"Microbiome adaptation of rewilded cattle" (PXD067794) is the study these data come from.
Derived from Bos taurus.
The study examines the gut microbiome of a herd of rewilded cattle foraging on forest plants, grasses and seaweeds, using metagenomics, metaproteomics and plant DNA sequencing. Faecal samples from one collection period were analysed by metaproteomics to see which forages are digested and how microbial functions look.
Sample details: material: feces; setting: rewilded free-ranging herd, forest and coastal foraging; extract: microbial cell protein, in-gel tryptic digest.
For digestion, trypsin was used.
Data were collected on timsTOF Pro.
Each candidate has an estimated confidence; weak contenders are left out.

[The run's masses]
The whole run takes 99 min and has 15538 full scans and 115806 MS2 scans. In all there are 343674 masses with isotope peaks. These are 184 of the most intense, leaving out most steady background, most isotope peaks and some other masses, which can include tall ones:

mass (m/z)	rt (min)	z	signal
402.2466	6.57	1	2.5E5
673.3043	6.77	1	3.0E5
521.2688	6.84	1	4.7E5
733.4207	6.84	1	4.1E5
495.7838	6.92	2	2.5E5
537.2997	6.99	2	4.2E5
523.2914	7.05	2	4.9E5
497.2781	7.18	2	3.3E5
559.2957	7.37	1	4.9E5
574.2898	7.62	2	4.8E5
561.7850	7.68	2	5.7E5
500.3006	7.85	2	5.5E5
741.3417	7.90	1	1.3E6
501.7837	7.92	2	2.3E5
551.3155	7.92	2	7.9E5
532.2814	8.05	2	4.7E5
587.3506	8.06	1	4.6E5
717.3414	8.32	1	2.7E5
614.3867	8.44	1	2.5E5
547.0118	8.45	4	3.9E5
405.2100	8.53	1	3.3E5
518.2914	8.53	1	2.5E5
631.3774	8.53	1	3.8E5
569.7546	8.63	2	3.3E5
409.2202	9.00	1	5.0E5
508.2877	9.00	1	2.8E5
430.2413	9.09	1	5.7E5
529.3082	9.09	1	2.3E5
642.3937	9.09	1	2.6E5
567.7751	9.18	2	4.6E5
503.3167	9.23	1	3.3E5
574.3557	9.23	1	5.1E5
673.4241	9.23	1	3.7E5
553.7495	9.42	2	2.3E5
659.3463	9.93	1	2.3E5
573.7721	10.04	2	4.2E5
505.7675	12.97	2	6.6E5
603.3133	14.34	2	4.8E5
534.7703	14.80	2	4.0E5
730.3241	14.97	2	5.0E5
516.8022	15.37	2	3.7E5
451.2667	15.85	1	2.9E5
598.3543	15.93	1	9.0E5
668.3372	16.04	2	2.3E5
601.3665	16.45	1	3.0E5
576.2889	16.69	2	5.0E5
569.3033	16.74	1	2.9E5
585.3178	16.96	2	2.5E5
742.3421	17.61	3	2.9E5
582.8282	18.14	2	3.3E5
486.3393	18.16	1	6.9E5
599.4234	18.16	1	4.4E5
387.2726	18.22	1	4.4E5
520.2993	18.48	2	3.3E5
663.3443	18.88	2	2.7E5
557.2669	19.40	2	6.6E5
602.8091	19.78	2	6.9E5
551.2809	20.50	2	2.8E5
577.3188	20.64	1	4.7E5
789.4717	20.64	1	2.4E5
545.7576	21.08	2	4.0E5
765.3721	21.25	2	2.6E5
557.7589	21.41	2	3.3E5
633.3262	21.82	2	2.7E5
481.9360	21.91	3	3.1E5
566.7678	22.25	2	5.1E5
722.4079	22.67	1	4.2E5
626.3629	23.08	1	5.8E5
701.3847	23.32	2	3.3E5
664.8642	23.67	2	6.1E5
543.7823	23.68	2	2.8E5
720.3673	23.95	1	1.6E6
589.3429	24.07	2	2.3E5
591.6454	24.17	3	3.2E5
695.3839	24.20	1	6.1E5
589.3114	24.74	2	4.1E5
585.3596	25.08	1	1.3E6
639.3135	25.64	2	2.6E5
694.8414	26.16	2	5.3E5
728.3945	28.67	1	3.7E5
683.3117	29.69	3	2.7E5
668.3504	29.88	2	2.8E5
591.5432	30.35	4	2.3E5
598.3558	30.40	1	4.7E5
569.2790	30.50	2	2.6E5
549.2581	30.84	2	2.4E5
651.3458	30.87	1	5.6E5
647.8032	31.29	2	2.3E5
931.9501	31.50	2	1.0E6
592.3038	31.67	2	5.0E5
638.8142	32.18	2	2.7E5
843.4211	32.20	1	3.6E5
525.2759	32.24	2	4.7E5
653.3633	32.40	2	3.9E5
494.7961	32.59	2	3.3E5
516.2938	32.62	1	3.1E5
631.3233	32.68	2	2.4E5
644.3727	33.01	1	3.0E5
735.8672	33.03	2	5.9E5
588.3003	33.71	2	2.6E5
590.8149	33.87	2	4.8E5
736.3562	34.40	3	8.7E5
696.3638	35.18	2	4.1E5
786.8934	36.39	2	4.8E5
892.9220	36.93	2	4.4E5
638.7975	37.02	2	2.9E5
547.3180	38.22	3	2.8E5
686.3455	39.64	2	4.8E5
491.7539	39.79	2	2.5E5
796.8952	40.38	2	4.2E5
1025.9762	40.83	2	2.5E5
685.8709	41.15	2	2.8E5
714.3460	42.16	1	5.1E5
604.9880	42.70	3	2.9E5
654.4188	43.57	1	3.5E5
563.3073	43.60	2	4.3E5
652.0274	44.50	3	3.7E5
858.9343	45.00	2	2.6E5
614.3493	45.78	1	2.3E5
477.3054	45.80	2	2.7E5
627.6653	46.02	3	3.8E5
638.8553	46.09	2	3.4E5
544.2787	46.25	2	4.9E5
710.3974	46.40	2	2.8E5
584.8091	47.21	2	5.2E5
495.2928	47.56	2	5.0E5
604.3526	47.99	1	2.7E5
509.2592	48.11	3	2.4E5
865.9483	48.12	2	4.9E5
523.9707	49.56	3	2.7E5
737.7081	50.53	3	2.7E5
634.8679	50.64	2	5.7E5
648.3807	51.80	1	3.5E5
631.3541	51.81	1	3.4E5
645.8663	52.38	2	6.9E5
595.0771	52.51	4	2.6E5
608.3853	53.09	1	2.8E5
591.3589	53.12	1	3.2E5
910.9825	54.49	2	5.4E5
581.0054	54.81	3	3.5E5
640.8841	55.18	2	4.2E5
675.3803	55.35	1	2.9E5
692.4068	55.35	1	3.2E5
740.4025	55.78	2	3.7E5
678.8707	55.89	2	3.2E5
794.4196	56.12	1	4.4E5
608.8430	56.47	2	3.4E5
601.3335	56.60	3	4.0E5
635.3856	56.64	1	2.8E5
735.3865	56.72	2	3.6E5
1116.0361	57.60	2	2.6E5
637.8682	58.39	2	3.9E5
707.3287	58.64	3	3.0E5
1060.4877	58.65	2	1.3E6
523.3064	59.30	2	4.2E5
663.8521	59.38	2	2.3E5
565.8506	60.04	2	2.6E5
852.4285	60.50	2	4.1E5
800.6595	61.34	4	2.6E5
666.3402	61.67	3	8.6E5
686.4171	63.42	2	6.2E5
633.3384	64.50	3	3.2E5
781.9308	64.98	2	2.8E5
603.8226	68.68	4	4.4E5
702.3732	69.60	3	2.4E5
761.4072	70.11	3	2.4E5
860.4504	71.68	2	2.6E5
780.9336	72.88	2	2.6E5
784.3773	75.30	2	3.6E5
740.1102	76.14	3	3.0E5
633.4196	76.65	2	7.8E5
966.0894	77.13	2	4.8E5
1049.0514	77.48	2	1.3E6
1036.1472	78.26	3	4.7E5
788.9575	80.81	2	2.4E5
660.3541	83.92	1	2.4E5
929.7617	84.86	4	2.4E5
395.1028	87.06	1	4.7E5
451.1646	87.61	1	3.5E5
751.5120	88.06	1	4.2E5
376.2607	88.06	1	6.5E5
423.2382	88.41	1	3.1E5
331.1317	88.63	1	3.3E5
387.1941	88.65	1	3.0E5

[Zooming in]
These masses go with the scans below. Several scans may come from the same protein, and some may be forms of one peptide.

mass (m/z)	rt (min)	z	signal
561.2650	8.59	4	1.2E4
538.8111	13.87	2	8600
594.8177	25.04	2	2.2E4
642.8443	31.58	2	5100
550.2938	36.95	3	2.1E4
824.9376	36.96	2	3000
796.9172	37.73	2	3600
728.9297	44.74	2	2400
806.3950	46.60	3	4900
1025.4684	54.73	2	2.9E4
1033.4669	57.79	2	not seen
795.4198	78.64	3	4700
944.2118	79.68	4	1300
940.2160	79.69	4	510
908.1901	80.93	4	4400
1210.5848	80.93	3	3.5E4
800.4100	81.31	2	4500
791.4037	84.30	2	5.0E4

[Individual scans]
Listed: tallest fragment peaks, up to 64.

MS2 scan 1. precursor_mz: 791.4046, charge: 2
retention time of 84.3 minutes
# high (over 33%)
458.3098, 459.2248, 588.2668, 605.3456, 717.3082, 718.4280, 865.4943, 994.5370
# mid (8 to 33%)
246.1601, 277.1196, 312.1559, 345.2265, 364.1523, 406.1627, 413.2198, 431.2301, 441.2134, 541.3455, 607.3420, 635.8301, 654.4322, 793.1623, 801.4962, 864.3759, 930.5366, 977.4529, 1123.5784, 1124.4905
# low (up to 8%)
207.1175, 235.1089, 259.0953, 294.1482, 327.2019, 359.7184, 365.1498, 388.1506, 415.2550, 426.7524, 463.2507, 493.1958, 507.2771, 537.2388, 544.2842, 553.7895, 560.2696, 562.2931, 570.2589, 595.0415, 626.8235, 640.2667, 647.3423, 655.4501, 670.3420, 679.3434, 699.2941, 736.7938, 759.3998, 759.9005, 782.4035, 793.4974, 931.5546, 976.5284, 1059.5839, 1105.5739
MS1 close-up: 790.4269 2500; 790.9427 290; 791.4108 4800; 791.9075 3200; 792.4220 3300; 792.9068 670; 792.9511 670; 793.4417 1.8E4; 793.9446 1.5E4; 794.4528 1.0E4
Call: [Gln->pyro-Glu]-QLSFEEFIM[Oxidation]LVAR, 99%
Ion assignments: 235.11 [internal SF]; 246.16 [y2]; 277.12 [internal FE]; 294.15 [b3-18]; 312.16 [b3]; 345.23 [y3]; 359.72 [y6^2]; 364.15 [internal SFE]; 388.15 [internal FEE-18]; 406.16 [internal FEE]; 431.23 [a4]; 441.21 [b4-18]; 458.31 [y4]; 459.22 [b4]; 493.20 [internal SFEE]; 537.24 [internal EFIM[Oxidation]]; 541.35 [y5-64]; 553.79 [y9-17^2]; 560.27 [a5]; 562.29 [y9^2]; 570.26 [b5-18]; 588.27 [b5]; 605.35 [y5]; 626.82 [y10-18^2]; 635.83 [y10^2]; 647.34 [y11-64^2]; 654.43 [y6-64]; 670.34 [y11-18^2]; 679.34 [y11^2]; 699.29 [b6-18]; 717.31 [b6]; 718.43 [y6]; 759.40 [precursor-64^2]; 759.90 [precursor-64^2+i]; 782.40 [precursor-18^2]; 801.50 [y7-64]; 864.38 [b7]; 865.49 [y7]; 930.54 [y8-64]; 976.53 [y8-18]; 977.45 [b8]; 994.54 [y8]; 1059.58 [y9-64]; 1105.57 [y9-18]; 1123.58 [y9]; 1124.49 [b9]

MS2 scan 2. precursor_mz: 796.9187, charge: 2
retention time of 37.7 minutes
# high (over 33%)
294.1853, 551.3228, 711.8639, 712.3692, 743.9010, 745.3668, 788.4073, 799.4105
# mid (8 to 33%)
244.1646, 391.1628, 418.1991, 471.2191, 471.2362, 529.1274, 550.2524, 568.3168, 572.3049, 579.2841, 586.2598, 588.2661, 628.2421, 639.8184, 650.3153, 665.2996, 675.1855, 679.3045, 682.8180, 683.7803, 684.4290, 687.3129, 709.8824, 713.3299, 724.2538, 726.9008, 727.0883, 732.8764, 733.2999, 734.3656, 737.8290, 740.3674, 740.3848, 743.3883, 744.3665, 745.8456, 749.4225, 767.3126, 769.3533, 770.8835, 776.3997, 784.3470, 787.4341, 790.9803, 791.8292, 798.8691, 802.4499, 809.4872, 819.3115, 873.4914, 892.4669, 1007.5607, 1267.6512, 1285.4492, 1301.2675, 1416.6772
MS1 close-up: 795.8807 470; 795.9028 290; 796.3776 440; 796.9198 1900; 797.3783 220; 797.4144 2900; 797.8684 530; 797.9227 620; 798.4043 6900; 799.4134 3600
Call: LGHYDTLIQ[Deamidated]KEFK, 90%
Ion assignments: 294.19 [y2]; 471.24 [b4]; 551.32 [y4]; 586.26 [b5]; 687.31 [b6]; 711.86 [y11^2]; 712.37 [y11^2+i]; 740.38 [y12^2]; 788.41 [precursor-17^2]; 1007.56 [y8]; 1267.65 [y10-18]

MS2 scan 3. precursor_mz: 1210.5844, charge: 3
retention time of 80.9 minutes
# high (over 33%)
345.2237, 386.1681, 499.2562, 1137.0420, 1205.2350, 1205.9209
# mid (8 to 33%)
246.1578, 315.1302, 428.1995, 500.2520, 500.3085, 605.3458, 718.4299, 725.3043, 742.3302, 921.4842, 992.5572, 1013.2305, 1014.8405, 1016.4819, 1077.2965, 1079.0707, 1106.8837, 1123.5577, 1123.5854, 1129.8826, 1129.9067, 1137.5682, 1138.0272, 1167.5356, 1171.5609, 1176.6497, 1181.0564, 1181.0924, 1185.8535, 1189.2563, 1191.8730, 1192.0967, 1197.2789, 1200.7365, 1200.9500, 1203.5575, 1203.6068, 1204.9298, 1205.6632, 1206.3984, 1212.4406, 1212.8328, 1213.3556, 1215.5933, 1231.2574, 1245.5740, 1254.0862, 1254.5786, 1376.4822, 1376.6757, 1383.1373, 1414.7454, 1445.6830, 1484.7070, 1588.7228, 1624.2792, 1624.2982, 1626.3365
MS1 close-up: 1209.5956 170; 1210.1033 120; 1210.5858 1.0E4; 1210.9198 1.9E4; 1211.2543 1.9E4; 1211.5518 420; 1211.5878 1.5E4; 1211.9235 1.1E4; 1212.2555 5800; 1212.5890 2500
Against scan 1, this peptide measures about 2047.94 Da heavier. Shared peaks include scan 1's y2, y3, y5, y6 and y9.
Call: NEAAINEIM[Oxidation]EDLDTNVDKQLSFEEFIM[Oxidation]LVAR, 90%
Ion assignments: 246.16 [y2]; 315.13 [b3]; 345.22 [y3]; 386.17 [b4]; 499.26 [b5]; 605.35 [y5]; 718.43 [y6]; 725.30 [b7-17]; 742.33 [b7]; 921.48 [y15^2]; 1016.48 [b18^2]; 1123.59 [y9]; 1137.04 [b20^2]; 1171.56 [b21-18^2]; 1189.26 [precursor-64^3]; 1204.93 [precursor-17^3]; 1245.57 [b22-17^2]; 1254.09 [b22^2]; 1254.58 [b22^2+i]; 1383.14 [b24^2]

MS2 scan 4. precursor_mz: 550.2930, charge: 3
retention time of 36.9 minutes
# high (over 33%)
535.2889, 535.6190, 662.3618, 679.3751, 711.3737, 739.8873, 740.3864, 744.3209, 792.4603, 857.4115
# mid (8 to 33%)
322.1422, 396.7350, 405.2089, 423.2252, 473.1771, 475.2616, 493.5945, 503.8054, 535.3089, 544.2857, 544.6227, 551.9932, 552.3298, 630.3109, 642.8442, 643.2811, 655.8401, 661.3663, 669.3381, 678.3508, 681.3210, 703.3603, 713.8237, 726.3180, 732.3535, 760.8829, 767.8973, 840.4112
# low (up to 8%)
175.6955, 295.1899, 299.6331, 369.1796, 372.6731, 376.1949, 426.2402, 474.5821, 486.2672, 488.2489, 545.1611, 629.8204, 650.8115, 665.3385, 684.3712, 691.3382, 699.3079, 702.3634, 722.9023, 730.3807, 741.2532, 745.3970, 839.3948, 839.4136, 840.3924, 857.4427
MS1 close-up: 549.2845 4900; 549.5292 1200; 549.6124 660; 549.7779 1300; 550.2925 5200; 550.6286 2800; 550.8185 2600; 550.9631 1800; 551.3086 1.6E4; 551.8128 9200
Call: [Carbamidomethyl]-LGHYDTLIQKEFK, 60%; else LGH[Carbamidomethyl]YDTLIQKEFK, 5%
Localization is not certain.
Ion assignments for the leading candidate: 322.14 [b5^2]; 372.67 [b6^2]; 396.74 [y6^2]; 405.21 [y3-18]; 423.23 [y3]; 473.18 [internal GHYD]; 474.58 [y11^3]; 493.59 [y12^3]; 503.81 [y8^2]; 544.29 [precursor-18^3]; 544.62 [precursor-17^3]; 642.84 [y10^2]; 643.28 [b5]; 661.37 [y5-18]; 662.36 [y5-17]; 669.34 [b11-18^2]; 678.35 [b11^2]; 679.38 [y5]; 702.36 [y11-18^2]; 711.37 [y11^2]; 726.32 [b6-18]; 739.89 [y12^2]; 740.39 [y12^2+i]; 744.32 [b6]; 792.46 [y6]; 839.41 [b7-18]; 857.41 [b7]

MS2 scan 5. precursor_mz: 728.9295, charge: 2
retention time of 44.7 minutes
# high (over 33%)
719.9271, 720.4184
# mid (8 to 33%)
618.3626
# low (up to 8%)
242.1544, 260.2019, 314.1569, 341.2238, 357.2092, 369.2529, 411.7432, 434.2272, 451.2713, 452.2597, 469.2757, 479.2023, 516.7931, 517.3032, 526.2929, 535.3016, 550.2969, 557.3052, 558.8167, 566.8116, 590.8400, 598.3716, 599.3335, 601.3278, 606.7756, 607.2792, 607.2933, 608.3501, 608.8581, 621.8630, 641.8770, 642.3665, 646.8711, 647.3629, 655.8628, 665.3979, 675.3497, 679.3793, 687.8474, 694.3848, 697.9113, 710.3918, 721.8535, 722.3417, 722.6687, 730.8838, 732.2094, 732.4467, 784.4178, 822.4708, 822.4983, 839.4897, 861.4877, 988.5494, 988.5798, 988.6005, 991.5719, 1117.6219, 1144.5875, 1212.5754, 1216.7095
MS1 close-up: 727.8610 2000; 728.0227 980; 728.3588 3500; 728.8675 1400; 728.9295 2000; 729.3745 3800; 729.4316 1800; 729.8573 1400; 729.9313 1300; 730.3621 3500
Call: QLVQKELPNFLK, 90%
Ion assignments: 242.15 [b2]; 260.20 [y2]; 341.22 [b3]; 411.74 [b7-17^2]; 451.27 [b4-18]; 469.28 [b4]; 516.79 [b9-18^2]; 558.82 [y9^2]; 599.33 [b10^2]; 601.33 [y5-17]; 608.35 [y10^2]; 618.36 [y5]; 646.87 [b11-18^2]; 647.36 [b11-17^2]; 719.93 [precursor-18^2]; 720.42 [precursor-17^2]; 822.47 [b7-17]; 839.49 [b7]; 988.58 [y8]

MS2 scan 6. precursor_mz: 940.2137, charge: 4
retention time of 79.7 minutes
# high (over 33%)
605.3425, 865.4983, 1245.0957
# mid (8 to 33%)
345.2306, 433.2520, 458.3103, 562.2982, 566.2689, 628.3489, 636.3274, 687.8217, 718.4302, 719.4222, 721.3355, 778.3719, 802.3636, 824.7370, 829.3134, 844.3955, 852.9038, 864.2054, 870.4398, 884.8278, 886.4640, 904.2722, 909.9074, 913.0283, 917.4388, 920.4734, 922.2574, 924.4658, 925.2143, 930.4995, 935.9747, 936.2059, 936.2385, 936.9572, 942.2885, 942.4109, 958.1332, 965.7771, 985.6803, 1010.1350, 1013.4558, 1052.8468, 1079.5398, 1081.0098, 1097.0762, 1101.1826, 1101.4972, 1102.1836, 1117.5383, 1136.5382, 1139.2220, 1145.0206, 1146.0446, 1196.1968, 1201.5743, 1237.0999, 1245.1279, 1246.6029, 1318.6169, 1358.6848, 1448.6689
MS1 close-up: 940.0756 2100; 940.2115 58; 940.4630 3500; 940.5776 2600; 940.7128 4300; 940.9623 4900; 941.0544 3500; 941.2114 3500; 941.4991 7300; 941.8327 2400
Against scan 3, the neutral mass is about 128.09 Da heavier. Recurring here: that scan's y3, y5 and y6. Moved by the same mass: that scan's b7 to 870.44 (b8 here).
Call: KNEAAINEIM[Oxidation]EDLDTNVDKQLSFEEFIM[Oxidation]LVAR, 90%
Ion assignments: 345.23 [y3]; 433.25 [y7^2]; 458.31 [y4]; 562.30 [y9^2]; 605.34 [y5]; 687.82 [b12^2]; 718.43 [y6]; 865.50 [y7]; 870.44 [b8]; 935.97 [precursor-17^4]

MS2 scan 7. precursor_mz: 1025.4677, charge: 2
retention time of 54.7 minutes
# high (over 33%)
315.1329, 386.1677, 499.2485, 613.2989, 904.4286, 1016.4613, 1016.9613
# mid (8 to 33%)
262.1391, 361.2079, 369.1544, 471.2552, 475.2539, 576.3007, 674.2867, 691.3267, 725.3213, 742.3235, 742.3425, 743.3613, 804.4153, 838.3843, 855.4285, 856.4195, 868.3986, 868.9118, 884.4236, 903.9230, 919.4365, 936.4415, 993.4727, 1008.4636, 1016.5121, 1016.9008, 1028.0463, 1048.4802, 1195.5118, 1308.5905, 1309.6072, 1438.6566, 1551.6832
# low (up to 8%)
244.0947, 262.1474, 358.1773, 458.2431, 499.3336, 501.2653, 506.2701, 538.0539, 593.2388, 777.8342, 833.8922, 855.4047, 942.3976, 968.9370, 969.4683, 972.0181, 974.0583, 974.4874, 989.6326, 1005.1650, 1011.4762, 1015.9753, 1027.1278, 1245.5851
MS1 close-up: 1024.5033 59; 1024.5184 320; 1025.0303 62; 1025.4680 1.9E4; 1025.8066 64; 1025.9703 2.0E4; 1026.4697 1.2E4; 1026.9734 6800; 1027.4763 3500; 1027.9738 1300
Compared with scan 3, this peptide measures about 1579.81 Da lighter. The peaks in common include that scan's b3, b4, b5 and b7.
Call: NEAAINEIM[Oxidation]EDLDTNVDK, 99%
Ion assignments: 244.09 [b2]; 262.14 [y2]; 315.13 [b3]; 361.21 [y3]; 386.17 [b4]; 471.26 [a5]; 475.25 [y4]; 499.25 [b5]; 576.30 [y5]; 613.30 [b6]; 674.29 [y6-17]; 691.33 [y6]; 725.32 [b7-17]; 742.34 [b7]; 804.42 [y7]; 838.38 [b8-17]; 855.43 [b8]; 868.40 [y15^2]; 903.92 [y16^2]; 904.43 [y16^2+i]; 919.44 [y8]; 993.47 [precursor-64^2]; 1016.46 [precursor-18^2]; 1016.96 [precursor-17^2]; 1048.48 [y9]; 1195.51 [y10]; 1308.59 [y11]; 1551.68 [y13]

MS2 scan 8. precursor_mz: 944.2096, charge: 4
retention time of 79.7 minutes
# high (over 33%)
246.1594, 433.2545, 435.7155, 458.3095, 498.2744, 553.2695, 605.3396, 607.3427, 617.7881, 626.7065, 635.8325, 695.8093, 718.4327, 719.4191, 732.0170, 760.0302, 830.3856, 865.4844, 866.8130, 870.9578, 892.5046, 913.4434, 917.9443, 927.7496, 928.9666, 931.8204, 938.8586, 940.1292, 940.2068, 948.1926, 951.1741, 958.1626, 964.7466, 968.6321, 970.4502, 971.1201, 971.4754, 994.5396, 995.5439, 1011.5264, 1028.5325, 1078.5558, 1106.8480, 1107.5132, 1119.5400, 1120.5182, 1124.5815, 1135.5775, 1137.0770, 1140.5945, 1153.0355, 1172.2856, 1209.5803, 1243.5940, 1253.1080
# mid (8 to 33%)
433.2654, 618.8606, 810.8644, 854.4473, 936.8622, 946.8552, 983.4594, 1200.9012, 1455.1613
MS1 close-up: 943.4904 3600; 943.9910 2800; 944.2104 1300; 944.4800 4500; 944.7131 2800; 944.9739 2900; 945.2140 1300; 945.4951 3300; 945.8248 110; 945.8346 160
Call: KNEAAINEIM[Dioxidation]EDLDTNVDKQLSFEEFIM[Oxidation]LVAR, 35%
Ion assignments: 246.16 [y2]; 433.25 [y7^2]; 435.72 [b8^2]; 458.31 [y4]; 605.34 [y5]; 635.83 [y10^2]; 695.81 [b12^2]; 718.43 [y6]; 865.48 [y7]; 970.45 [b25^3]; 994.54 [y8]; 1078.56 [y18^2]; 1243.59 [b22-18^2]; 1455.16 [b25^2]

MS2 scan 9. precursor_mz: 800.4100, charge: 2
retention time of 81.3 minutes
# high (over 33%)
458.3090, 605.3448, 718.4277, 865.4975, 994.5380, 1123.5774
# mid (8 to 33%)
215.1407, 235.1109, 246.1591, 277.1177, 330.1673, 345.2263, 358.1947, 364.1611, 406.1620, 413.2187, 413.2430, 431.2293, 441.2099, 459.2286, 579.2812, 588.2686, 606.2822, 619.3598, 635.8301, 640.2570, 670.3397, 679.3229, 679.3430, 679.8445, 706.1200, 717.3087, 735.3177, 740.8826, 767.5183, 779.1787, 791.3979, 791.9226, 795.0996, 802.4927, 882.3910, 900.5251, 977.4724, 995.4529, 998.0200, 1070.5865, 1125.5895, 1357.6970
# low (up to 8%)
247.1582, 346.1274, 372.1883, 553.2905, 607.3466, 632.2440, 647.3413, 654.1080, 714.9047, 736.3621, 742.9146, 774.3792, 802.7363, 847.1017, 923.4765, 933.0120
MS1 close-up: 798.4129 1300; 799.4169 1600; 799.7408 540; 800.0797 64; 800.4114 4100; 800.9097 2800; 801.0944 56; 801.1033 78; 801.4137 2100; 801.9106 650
Against scan 1, this peptide measures about 18.01 Da heavier. The peaks in common include that scan's y4, y5, y6, y7, y8, y9, y10^2 and y11^2. Moved by the same mass: scan 1's b3 to 330.17, b5 to 606.28, b6 to 735.32, b7 to 882.39, b8 to 995.45.
Call: Q[Deamidated]LSFEEFIM[Oxidation]LVAR, 99%
Ion assignments: 215.14 [a2]; 246.16 [y2]; 277.12 [internal FE]; 330.17 [b3]; 345.23 [y3]; 406.16 [internal FEE]; 431.23 [internal M[Oxidation]LVA]; 458.31 [y4]; 459.23 [b4-18]; 553.29 [y9-18^2]; 588.27 [b5-18]; 605.34 [y5]; 606.28 [b5]; 635.83 [y10^2]; 670.34 [y11-18^2]; 679.34 [y11^2]; 717.31 [b6-18]; 718.43 [y6]; 735.32 [b6]; 791.40 [precursor-18^2]; 865.50 [y7]; 882.39 [b7]; 977.47 [b8-18]; 994.54 [y8]; 995.45 [b8]; 1123.58 [y9]; 1357.70 [y11]

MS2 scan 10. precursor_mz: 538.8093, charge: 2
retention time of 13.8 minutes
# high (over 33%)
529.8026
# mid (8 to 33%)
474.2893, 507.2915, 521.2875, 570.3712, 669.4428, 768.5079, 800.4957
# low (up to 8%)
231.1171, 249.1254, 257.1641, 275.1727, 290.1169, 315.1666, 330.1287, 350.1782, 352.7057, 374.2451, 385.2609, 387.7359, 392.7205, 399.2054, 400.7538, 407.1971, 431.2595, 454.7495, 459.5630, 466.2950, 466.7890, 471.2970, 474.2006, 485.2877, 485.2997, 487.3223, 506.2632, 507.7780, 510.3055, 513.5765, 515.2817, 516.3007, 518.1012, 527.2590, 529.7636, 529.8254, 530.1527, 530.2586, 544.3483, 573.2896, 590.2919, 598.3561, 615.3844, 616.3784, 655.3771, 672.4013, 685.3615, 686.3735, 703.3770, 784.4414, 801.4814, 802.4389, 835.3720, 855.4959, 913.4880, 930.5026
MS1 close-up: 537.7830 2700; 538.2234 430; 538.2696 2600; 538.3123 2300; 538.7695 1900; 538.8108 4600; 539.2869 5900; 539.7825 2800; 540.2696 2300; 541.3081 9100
Call: EFK[Carbamidomethyl]QLVQK, 75%
Ion assignments: 249.13 [a2]; 275.17 [y2]; 374.25 [y3]; 392.72 [b6-18^2]; 400.75 [y6^2]; 474.29 [y7^2]; 487.32 [y4]; 529.80 [precursor-18^2]; 590.29 [b4]; 598.36 [y5-17]; 615.38 [y5]; 685.36 [b5-18]; 703.38 [b5]; 784.44 [b6-18]; 800.50 [y6]; 802.44 [b6]; 913.49 [b7-17]; 930.50 [b7]

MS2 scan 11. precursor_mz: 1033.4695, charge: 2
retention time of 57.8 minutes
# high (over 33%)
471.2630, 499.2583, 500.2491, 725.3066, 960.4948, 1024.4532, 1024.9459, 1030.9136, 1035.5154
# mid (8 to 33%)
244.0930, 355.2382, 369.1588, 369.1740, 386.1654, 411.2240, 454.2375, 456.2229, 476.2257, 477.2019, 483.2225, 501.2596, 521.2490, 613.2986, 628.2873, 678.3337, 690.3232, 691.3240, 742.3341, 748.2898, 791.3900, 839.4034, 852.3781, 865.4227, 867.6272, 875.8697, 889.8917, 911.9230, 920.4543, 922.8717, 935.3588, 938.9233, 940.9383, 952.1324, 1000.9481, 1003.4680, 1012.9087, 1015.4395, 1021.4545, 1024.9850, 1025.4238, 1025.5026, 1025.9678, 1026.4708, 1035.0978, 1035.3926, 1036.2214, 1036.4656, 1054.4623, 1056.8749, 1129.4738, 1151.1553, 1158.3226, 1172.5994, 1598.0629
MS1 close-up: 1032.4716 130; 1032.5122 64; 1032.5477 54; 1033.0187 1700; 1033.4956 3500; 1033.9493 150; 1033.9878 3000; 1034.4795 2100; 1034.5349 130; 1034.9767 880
Call: none found

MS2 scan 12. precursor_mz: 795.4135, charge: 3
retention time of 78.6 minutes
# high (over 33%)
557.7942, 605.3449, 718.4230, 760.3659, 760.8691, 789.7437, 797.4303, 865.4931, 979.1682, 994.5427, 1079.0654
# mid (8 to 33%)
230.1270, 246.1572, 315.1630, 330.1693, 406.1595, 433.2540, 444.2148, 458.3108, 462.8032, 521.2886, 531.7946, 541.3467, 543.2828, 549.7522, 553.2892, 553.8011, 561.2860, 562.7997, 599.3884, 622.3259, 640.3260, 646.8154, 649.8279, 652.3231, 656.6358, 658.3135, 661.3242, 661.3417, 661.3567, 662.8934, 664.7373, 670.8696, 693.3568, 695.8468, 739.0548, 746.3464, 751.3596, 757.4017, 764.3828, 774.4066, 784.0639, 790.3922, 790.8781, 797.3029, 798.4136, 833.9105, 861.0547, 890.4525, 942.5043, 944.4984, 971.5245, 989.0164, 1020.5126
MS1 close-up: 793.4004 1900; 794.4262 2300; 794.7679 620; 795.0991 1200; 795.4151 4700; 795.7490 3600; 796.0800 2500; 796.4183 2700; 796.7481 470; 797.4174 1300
Compared with scan 3, this peptide measures about 1245.51 Da lighter. Recurring here: that scan's y2, y5 and y6. Moved by the same mass, divided by the ion's charge: scan 3's b24^2 to 760.37 (b13^2 here).
Call: LDTNVDKQLSFEEFIM[Oxidation]LVAR, 99%
Ion assignments: 246.16 [y2]; 330.17 [b3]; 406.16 [internal FEE]; 433.25 [y7^2]; 444.21 [b4]; 458.31 [y4]; 541.35 [y5-64]; 543.28 [b5]; 553.29 [y9-18^2]; 557.79 [b10^2]; 605.34 [y5]; 622.33 [b11-18^2]; 658.31 [b6]; 695.85 [b12^2]; 718.42 [y6]; 751.36 [b13-18^2]; 760.37 [b13^2]; 760.87 [b13^2+i]; 789.74 [precursor-17^3]; 833.91 [b14^2]; 865.49 [y7]; 890.45 [b15^2]; 994.54 [y8]; 1020.51 [b17^2]

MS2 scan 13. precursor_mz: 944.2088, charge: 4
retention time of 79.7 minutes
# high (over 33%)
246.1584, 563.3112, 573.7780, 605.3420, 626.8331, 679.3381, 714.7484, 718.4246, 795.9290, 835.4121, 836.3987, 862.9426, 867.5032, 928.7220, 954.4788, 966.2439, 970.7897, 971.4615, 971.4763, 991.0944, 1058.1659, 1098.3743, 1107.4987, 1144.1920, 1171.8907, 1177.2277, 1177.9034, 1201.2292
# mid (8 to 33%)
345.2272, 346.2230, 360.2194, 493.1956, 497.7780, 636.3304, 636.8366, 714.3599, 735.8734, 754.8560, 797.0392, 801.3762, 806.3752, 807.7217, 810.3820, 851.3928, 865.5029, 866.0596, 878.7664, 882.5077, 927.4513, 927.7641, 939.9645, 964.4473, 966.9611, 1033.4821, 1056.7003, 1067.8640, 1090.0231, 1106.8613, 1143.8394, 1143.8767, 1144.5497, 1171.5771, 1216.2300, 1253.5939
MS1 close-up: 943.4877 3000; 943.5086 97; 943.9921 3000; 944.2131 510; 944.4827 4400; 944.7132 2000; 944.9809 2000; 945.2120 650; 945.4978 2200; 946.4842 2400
Call: no peptide assigned

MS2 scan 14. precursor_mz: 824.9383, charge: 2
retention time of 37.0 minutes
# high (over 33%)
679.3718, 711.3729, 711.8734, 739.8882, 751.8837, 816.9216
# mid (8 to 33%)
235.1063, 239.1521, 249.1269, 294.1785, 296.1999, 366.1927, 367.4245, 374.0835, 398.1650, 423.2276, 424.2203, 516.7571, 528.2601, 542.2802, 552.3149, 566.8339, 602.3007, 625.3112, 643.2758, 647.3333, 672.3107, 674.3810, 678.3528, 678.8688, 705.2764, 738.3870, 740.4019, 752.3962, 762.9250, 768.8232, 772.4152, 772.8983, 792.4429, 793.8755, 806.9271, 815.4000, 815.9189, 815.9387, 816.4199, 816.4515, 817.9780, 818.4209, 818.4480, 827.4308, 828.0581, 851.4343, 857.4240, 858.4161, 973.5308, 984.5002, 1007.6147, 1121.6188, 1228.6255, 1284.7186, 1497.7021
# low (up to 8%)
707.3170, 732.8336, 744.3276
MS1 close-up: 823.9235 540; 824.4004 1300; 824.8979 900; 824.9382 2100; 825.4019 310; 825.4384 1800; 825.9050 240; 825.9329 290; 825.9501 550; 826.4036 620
Call: [Carbamidomethyl]-LGHYDTLIQKEFK, 80%
Ion assignments: 294.18 [y2]; 423.23 [y3]; 528.26 [b4]; 552.31 [y9-18^2]; 643.28 [b5]; 678.35 [b11^2]; 679.37 [y5]; 711.37 [y11^2]; 711.87 [y11^2+i]; 739.89 [y12^2]; 744.33 [b6]; 751.88 [b12^2]; 815.94 [precursor-18^2]; 816.42 [precursor-17^2]; 816.92 [precursor-17^2+i]; 857.42 [b7]; 1121.62 [y9]

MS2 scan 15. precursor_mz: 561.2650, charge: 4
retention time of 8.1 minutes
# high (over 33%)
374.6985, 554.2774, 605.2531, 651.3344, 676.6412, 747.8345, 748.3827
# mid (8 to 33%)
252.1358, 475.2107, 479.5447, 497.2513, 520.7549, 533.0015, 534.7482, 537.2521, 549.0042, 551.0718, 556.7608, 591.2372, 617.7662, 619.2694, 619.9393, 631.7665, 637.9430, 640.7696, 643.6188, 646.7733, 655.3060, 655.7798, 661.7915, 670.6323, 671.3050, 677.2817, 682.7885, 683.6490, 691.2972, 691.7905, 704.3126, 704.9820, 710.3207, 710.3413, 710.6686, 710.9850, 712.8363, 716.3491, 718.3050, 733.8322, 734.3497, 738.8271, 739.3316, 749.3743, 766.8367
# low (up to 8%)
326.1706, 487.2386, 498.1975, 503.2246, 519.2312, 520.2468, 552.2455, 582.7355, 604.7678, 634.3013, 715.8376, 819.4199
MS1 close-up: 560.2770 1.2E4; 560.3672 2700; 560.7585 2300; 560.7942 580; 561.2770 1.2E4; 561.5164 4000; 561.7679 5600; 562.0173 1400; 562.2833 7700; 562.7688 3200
Call: [Carbamidomethyl]-LTVASHEEM[Oxidation]HNTAPPGQGHR, 65%
Ion assignments: 252.14 [internal PPG]; 326.17 [y6^2]; 374.70 [y7^2]; 475.21 [b12^3]; 497.25 [y4]; 537.25 [y5-17]; 554.28 [y5]; 556.76 [precursor-18^4]; 604.77 [b10^2]; 634.30 [y6-17]; 651.33 [y6]; 661.79 [b11^2]; 738.83 [b13-18^2]; 739.33 [b13-17^2]; 747.83 [b13^2]; 748.38 [y7]; 819.42 [y8]

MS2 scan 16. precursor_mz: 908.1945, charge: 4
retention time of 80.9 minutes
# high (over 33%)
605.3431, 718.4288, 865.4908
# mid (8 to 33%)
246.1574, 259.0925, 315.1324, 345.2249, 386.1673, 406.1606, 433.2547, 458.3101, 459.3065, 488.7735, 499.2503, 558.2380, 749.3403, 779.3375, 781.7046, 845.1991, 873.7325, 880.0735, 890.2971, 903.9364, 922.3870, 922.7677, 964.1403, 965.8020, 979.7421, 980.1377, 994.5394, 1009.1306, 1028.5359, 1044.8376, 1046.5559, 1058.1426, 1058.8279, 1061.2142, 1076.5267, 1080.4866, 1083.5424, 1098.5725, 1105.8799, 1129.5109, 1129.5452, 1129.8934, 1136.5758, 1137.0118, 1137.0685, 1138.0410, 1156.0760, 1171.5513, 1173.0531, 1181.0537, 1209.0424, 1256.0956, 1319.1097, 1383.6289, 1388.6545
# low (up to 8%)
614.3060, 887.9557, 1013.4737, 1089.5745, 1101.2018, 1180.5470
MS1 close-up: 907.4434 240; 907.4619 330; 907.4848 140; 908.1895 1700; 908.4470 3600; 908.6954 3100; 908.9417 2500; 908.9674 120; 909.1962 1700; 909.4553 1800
Same neutral mass as scan 3, at another charge and at about the same time. Recurring here: scan 3's b3, b4, b5, y2, y3, y5 and y6.
Call: NEAAINEIM[Oxidation]EDLDTNVDKQLSFEEFIM[Oxidation]LVAR, 90%
Ion assignments: 246.16 [y2]; 259.09 [internal EE]; 315.13 [b3]; 345.22 [y3]; 386.17 [b4]; 406.16 [internal FEE]; 433.25 [y7^2]; 458.31 [y4]; 488.77 [y8-18^2]; 499.25 [b5]; 605.34 [y5]; 718.43 [y6]; 865.49 [y7]; 903.94 [precursor-17^4]; 994.54 [y8]; 1080.49 [b19^2]; 1105.88 [y28^3]; 1129.55 [y29^3]; 1137.01 [b20^2]; 1171.55 [b21-18^2]; 1180.55 [b21^2]; 1181.05 [b21^2+i]

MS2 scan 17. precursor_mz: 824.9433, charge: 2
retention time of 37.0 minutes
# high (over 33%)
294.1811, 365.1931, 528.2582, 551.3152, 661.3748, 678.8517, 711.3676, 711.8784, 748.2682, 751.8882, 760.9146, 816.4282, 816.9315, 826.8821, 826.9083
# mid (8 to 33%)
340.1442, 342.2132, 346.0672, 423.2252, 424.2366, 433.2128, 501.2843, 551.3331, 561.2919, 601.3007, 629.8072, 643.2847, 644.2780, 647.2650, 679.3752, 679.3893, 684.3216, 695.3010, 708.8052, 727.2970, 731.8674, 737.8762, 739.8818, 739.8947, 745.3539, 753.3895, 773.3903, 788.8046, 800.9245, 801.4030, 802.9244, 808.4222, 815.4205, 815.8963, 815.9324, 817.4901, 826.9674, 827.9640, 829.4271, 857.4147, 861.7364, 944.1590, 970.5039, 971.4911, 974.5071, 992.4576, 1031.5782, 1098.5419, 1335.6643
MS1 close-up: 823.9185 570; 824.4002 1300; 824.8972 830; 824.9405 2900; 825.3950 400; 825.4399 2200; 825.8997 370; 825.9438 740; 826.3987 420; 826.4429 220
Compared with scan 2, the neutral mass is about 56.05 Da heavier. Recurring here: that scan's y2 and y4. Moved by the same mass, divided by the ion's charge: scan 2's y11^2 to 739.88 (y12^2 here).
Call: [Carbamidomethyl]-LGHYDTLIQKEFK, 80%
Ion assignments: 294.18 [y2]; 365.19 [b3]; 423.23 [y3]; 528.26 [b4]; 551.32 [y4]; 643.28 [b5]; 661.37 [y5-18]; 679.38 [y5]; 711.37 [y11^2]; 739.88 [y12^2]; 751.89 [b12^2]; 815.93 [precursor-18^2]; 816.43 [precursor-17^2]; 816.93 [precursor-17^2+i]; 857.41 [b7]; 970.50 [b8]; 1098.54 [b9]

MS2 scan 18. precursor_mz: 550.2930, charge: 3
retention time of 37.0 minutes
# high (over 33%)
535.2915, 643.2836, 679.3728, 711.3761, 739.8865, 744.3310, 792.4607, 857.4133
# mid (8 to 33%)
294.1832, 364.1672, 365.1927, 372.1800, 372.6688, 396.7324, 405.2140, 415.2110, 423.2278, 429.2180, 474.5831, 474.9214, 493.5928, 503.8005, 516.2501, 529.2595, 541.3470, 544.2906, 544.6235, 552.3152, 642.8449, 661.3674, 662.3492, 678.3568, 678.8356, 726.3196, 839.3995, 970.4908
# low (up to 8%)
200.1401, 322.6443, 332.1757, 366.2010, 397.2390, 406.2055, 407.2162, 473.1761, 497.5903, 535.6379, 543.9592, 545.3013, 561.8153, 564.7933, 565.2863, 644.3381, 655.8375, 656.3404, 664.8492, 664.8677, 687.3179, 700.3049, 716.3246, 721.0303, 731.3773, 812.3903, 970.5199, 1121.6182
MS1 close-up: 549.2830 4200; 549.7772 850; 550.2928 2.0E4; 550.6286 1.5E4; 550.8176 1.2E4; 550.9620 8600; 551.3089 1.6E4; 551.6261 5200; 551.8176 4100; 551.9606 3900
Call: [Carbamidomethyl]-LGHYDTLIQKEFK, 75%
Ion assignments: 200.14 [a2]; 294.18 [y2]; 365.19 [b3]; 372.67 [b6^2]; 396.73 [y6^2]; 405.21 [y3-18]; 423.23 [y3]; 473.18 [internal GHYD]; 474.58 [y11^3]; 493.59 [y12^3]; 503.80 [y8^2]; 544.29 [precursor-18^3]; 544.62 [precursor-17^3]; 552.32 [y9-18^2]; 642.84 [y10^2]; 643.28 [b5]; 661.37 [y5-18]; 662.35 [y5-17]; 678.36 [b11^2]; 679.37 [y5]; 711.38 [y11^2]; 726.32 [b6-18]; 731.38 [y12-17^2]; 739.89 [y12^2]; 744.33 [b6]; 792.46 [y6]; 839.40 [b7-18]; 857.41 [b7]; 970.49 [b8]; 1121.62 [y9]

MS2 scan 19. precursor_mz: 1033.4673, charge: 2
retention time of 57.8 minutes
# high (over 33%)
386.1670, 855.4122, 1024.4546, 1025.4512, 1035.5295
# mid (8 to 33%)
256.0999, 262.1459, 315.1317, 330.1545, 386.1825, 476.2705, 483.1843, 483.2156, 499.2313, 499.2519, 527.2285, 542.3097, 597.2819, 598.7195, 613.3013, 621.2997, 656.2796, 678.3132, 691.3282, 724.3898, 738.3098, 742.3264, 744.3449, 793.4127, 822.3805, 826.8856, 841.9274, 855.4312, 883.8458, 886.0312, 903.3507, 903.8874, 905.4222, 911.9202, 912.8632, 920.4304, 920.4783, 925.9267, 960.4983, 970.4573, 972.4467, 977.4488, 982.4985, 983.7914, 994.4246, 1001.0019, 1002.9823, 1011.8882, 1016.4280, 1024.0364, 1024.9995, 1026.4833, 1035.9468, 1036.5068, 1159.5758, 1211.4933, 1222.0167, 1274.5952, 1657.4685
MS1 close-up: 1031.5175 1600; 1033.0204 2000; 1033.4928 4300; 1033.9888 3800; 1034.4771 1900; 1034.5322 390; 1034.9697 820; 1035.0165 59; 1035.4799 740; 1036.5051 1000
Call: no confident match

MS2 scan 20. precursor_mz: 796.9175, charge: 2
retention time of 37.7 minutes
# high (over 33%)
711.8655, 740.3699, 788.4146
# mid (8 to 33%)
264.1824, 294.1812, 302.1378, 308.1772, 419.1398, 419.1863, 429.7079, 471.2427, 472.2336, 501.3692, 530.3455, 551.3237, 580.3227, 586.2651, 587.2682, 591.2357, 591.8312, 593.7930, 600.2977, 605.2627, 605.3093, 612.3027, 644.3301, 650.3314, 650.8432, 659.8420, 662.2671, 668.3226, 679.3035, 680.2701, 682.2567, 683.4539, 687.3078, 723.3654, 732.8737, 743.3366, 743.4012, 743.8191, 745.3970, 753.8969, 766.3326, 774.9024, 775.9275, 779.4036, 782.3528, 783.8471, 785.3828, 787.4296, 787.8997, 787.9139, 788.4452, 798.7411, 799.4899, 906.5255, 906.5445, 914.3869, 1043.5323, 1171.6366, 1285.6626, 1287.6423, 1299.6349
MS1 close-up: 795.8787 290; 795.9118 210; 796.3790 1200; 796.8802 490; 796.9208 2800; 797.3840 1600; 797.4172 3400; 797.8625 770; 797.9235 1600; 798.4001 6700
The same precursor as scan 2 and at about the same time. Shared peaks include scan 2's b4, b5, b6, y2, y4, y11^2 and y12^2.
Call: LGHYDTLIQ[Deamidated]KEFK, 95%
Ion assignments: 294.18 [y2]; 308.18 [b3]; 471.24 [b4]; 551.32 [y4]; 586.27 [b5]; 650.33 [b11^2]; 687.31 [b6]; 711.87 [y11^2]; 740.37 [y12^2]; 787.91 [precursor-18^2]; 788.41 [precursor-17^2]; 906.53 [y7]; 1285.66 [y10]; 1299.63 [b11]

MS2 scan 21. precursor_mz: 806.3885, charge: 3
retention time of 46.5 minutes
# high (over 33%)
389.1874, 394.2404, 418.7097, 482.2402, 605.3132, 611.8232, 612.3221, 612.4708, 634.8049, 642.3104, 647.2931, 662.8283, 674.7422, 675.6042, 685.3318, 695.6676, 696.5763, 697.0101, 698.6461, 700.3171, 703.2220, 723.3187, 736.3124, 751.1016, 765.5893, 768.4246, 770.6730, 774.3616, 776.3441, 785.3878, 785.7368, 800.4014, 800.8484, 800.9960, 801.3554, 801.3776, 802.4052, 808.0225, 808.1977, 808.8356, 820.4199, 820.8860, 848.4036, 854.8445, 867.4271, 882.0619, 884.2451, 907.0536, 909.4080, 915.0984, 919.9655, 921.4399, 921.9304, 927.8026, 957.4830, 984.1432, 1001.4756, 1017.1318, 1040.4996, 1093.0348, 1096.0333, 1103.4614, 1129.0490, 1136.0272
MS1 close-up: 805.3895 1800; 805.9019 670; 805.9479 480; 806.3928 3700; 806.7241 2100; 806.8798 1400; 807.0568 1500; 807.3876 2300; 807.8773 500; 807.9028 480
Call: [Gln->pyro-Glu]-QKKNEAAINEIM[Oxidation]EDLDTNVDK, 90%
Ion assignments: 482.24 [b9-17^2]; 611.82 [b11^2]; 685.33 [b12^2]; 776.34 [y13^2]; 921.44 [b16^2]; 1136.03 [b20^2]

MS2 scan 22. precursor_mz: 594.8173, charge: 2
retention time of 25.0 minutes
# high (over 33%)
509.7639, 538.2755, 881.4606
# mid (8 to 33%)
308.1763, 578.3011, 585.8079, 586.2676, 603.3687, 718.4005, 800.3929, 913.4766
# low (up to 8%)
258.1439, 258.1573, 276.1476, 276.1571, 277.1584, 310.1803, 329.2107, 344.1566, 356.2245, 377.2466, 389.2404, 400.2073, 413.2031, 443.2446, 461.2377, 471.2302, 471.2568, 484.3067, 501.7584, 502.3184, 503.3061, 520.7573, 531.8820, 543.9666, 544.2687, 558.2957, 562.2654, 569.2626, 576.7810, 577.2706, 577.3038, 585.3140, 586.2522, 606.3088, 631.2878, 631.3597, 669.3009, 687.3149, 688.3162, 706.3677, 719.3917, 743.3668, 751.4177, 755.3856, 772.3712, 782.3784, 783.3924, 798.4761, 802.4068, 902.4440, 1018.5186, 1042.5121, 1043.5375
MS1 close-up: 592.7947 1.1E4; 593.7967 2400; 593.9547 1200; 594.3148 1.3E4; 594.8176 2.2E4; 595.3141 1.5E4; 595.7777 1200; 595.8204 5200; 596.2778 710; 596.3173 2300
Relative to scan 20, the neutral mass is about 404.20 Da lighter. Recurring here: that scan's b3, b5 and b6. Moved by the same mass, divided by the ion's charge: that scan's y7 to 502.32 (y4 here), y10 to 881.46 (y7 here), y11^2 to 509.76 (y8^2 here), y12^2 to 538.28 (y9^2 here).
Call: LGHYDTLIQ[Deamidated]K, 99%
Ion assignments: 258.14 [y2-18]; 276.16 [y2]; 308.18 [b3]; 344.16 [b6^2]; 389.24 [y3]; 471.23 [b4]; 502.32 [y4]; 509.76 [y8^2]; 538.28 [y9^2]; 585.81 [precursor-18^2]; 586.27 [b5]; 603.37 [y5]; 669.30 [b6-18]; 687.31 [b6]; 718.40 [y6]; 782.38 [b7-18]; 800.39 [b7]; 881.46 [y7]; 913.48 [b8]; 1018.52 [y8]; 1042.51 [b9]

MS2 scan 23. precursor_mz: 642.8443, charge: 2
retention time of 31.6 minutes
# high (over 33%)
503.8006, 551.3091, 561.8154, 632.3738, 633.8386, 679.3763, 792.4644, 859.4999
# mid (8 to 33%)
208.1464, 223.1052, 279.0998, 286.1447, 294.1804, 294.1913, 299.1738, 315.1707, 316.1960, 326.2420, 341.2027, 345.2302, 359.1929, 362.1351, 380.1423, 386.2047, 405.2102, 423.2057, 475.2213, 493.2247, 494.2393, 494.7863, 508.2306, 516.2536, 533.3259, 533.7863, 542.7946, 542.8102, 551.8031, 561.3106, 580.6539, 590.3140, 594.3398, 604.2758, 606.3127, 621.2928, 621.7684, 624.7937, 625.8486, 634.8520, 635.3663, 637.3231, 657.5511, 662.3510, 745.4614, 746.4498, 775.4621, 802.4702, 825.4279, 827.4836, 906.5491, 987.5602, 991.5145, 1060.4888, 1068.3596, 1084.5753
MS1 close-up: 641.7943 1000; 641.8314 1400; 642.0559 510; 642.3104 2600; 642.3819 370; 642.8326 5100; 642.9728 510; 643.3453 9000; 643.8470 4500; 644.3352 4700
Call: YDTLIQKEFK, 99%
Ion assignments: 279.10 [b2]; 294.18 [y2]; 362.14 [b3-18]; 380.14 [b3]; 386.20 [internal QKE]; 405.21 [y3-18]; 475.22 [b4-18]; 493.22 [b4]; 494.79 [y8-18^2]; 503.80 [y8^2]; 551.31 [y4]; 561.31 [y9^2]; 606.31 [b5]; 633.84 [precursor-18^2]; 662.35 [y5-17]; 679.38 [y5]; 792.46 [y6]; 991.51 [b8]

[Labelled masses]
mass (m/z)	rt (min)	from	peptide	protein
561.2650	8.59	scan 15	[Carbamidomethyl]-LTVASHEEM[Oxidation]HNTAPPGQGHR (uncertain)	S100A9, if the peptide is right
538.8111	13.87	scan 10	EFK[Carbamidomethyl]QLVQK (uncertain)	S100A9, if the peptide is right
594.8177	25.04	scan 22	LGHYDTLIQ[Deamidated]K	S100A9
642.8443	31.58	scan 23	YDTLIQKEFK	S100A9
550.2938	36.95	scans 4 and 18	[Carbamidomethyl]-LGHYDTLIQKEFK (uncertain)	S100A9, if the peptide is right
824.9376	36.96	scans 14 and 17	[Carbamidomethyl]-LGHYDTLIQKEFK (uncertain)	S100A9, if the peptide is right
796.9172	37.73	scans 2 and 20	LGHYDTLIQ[Deamidated]KEFK	S100A9
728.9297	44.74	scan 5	QLVQKELPNFLK	S100A9
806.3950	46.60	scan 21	[Gln->pyro-Glu]-QKKNEAAINEIM[Oxidation]EDLDTNVDK	S100A9
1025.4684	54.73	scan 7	NEAAINEIM[Oxidation]EDLDTNVDK	S100A9
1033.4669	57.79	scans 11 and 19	unlabelled	-
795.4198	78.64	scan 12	LDTNVDKQLSFEEFIM[Oxidation]LVAR	S100A9
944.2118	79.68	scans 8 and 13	KNEAAINEIM[Dioxidation]EDLDTNVDKQLSFEEFIM[Oxidation]LVAR (only a guess)	S100A9, if the peptide is right
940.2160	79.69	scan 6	KNEAAINEIM[Oxidation]EDLDTNVDKQLSFEEFIM[Oxidation]LVAR	S100A9
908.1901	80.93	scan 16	NEAAINEIM[Oxidation]EDLDTNVDKQLSFEEFIM[Oxidation]LVAR	S100A9
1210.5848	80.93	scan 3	NEAAINEIM[Oxidation]EDLDTNVDKQLSFEEFIM[Oxidation]LVAR	S100A9
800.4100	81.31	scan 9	Q[Deamidated]LSFEEFIM[Oxidation]LVAR	S100A9
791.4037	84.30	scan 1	[Gln->pyro-Glu]-QLSFEEFIM[Oxidation]LVAR	S100A9

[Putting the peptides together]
- Scans 1, 2, 3, 5, 6, 7, 9, 12, 16, 20, 21, 22 and 23: 10 peptides of Protein S100-A9 (S100A9, P28783). These scans cover residues 26-50 and 52-85 of its 156 residues. Scans 4, 8, 10, 14, 15, 17 and 18 may belong here too.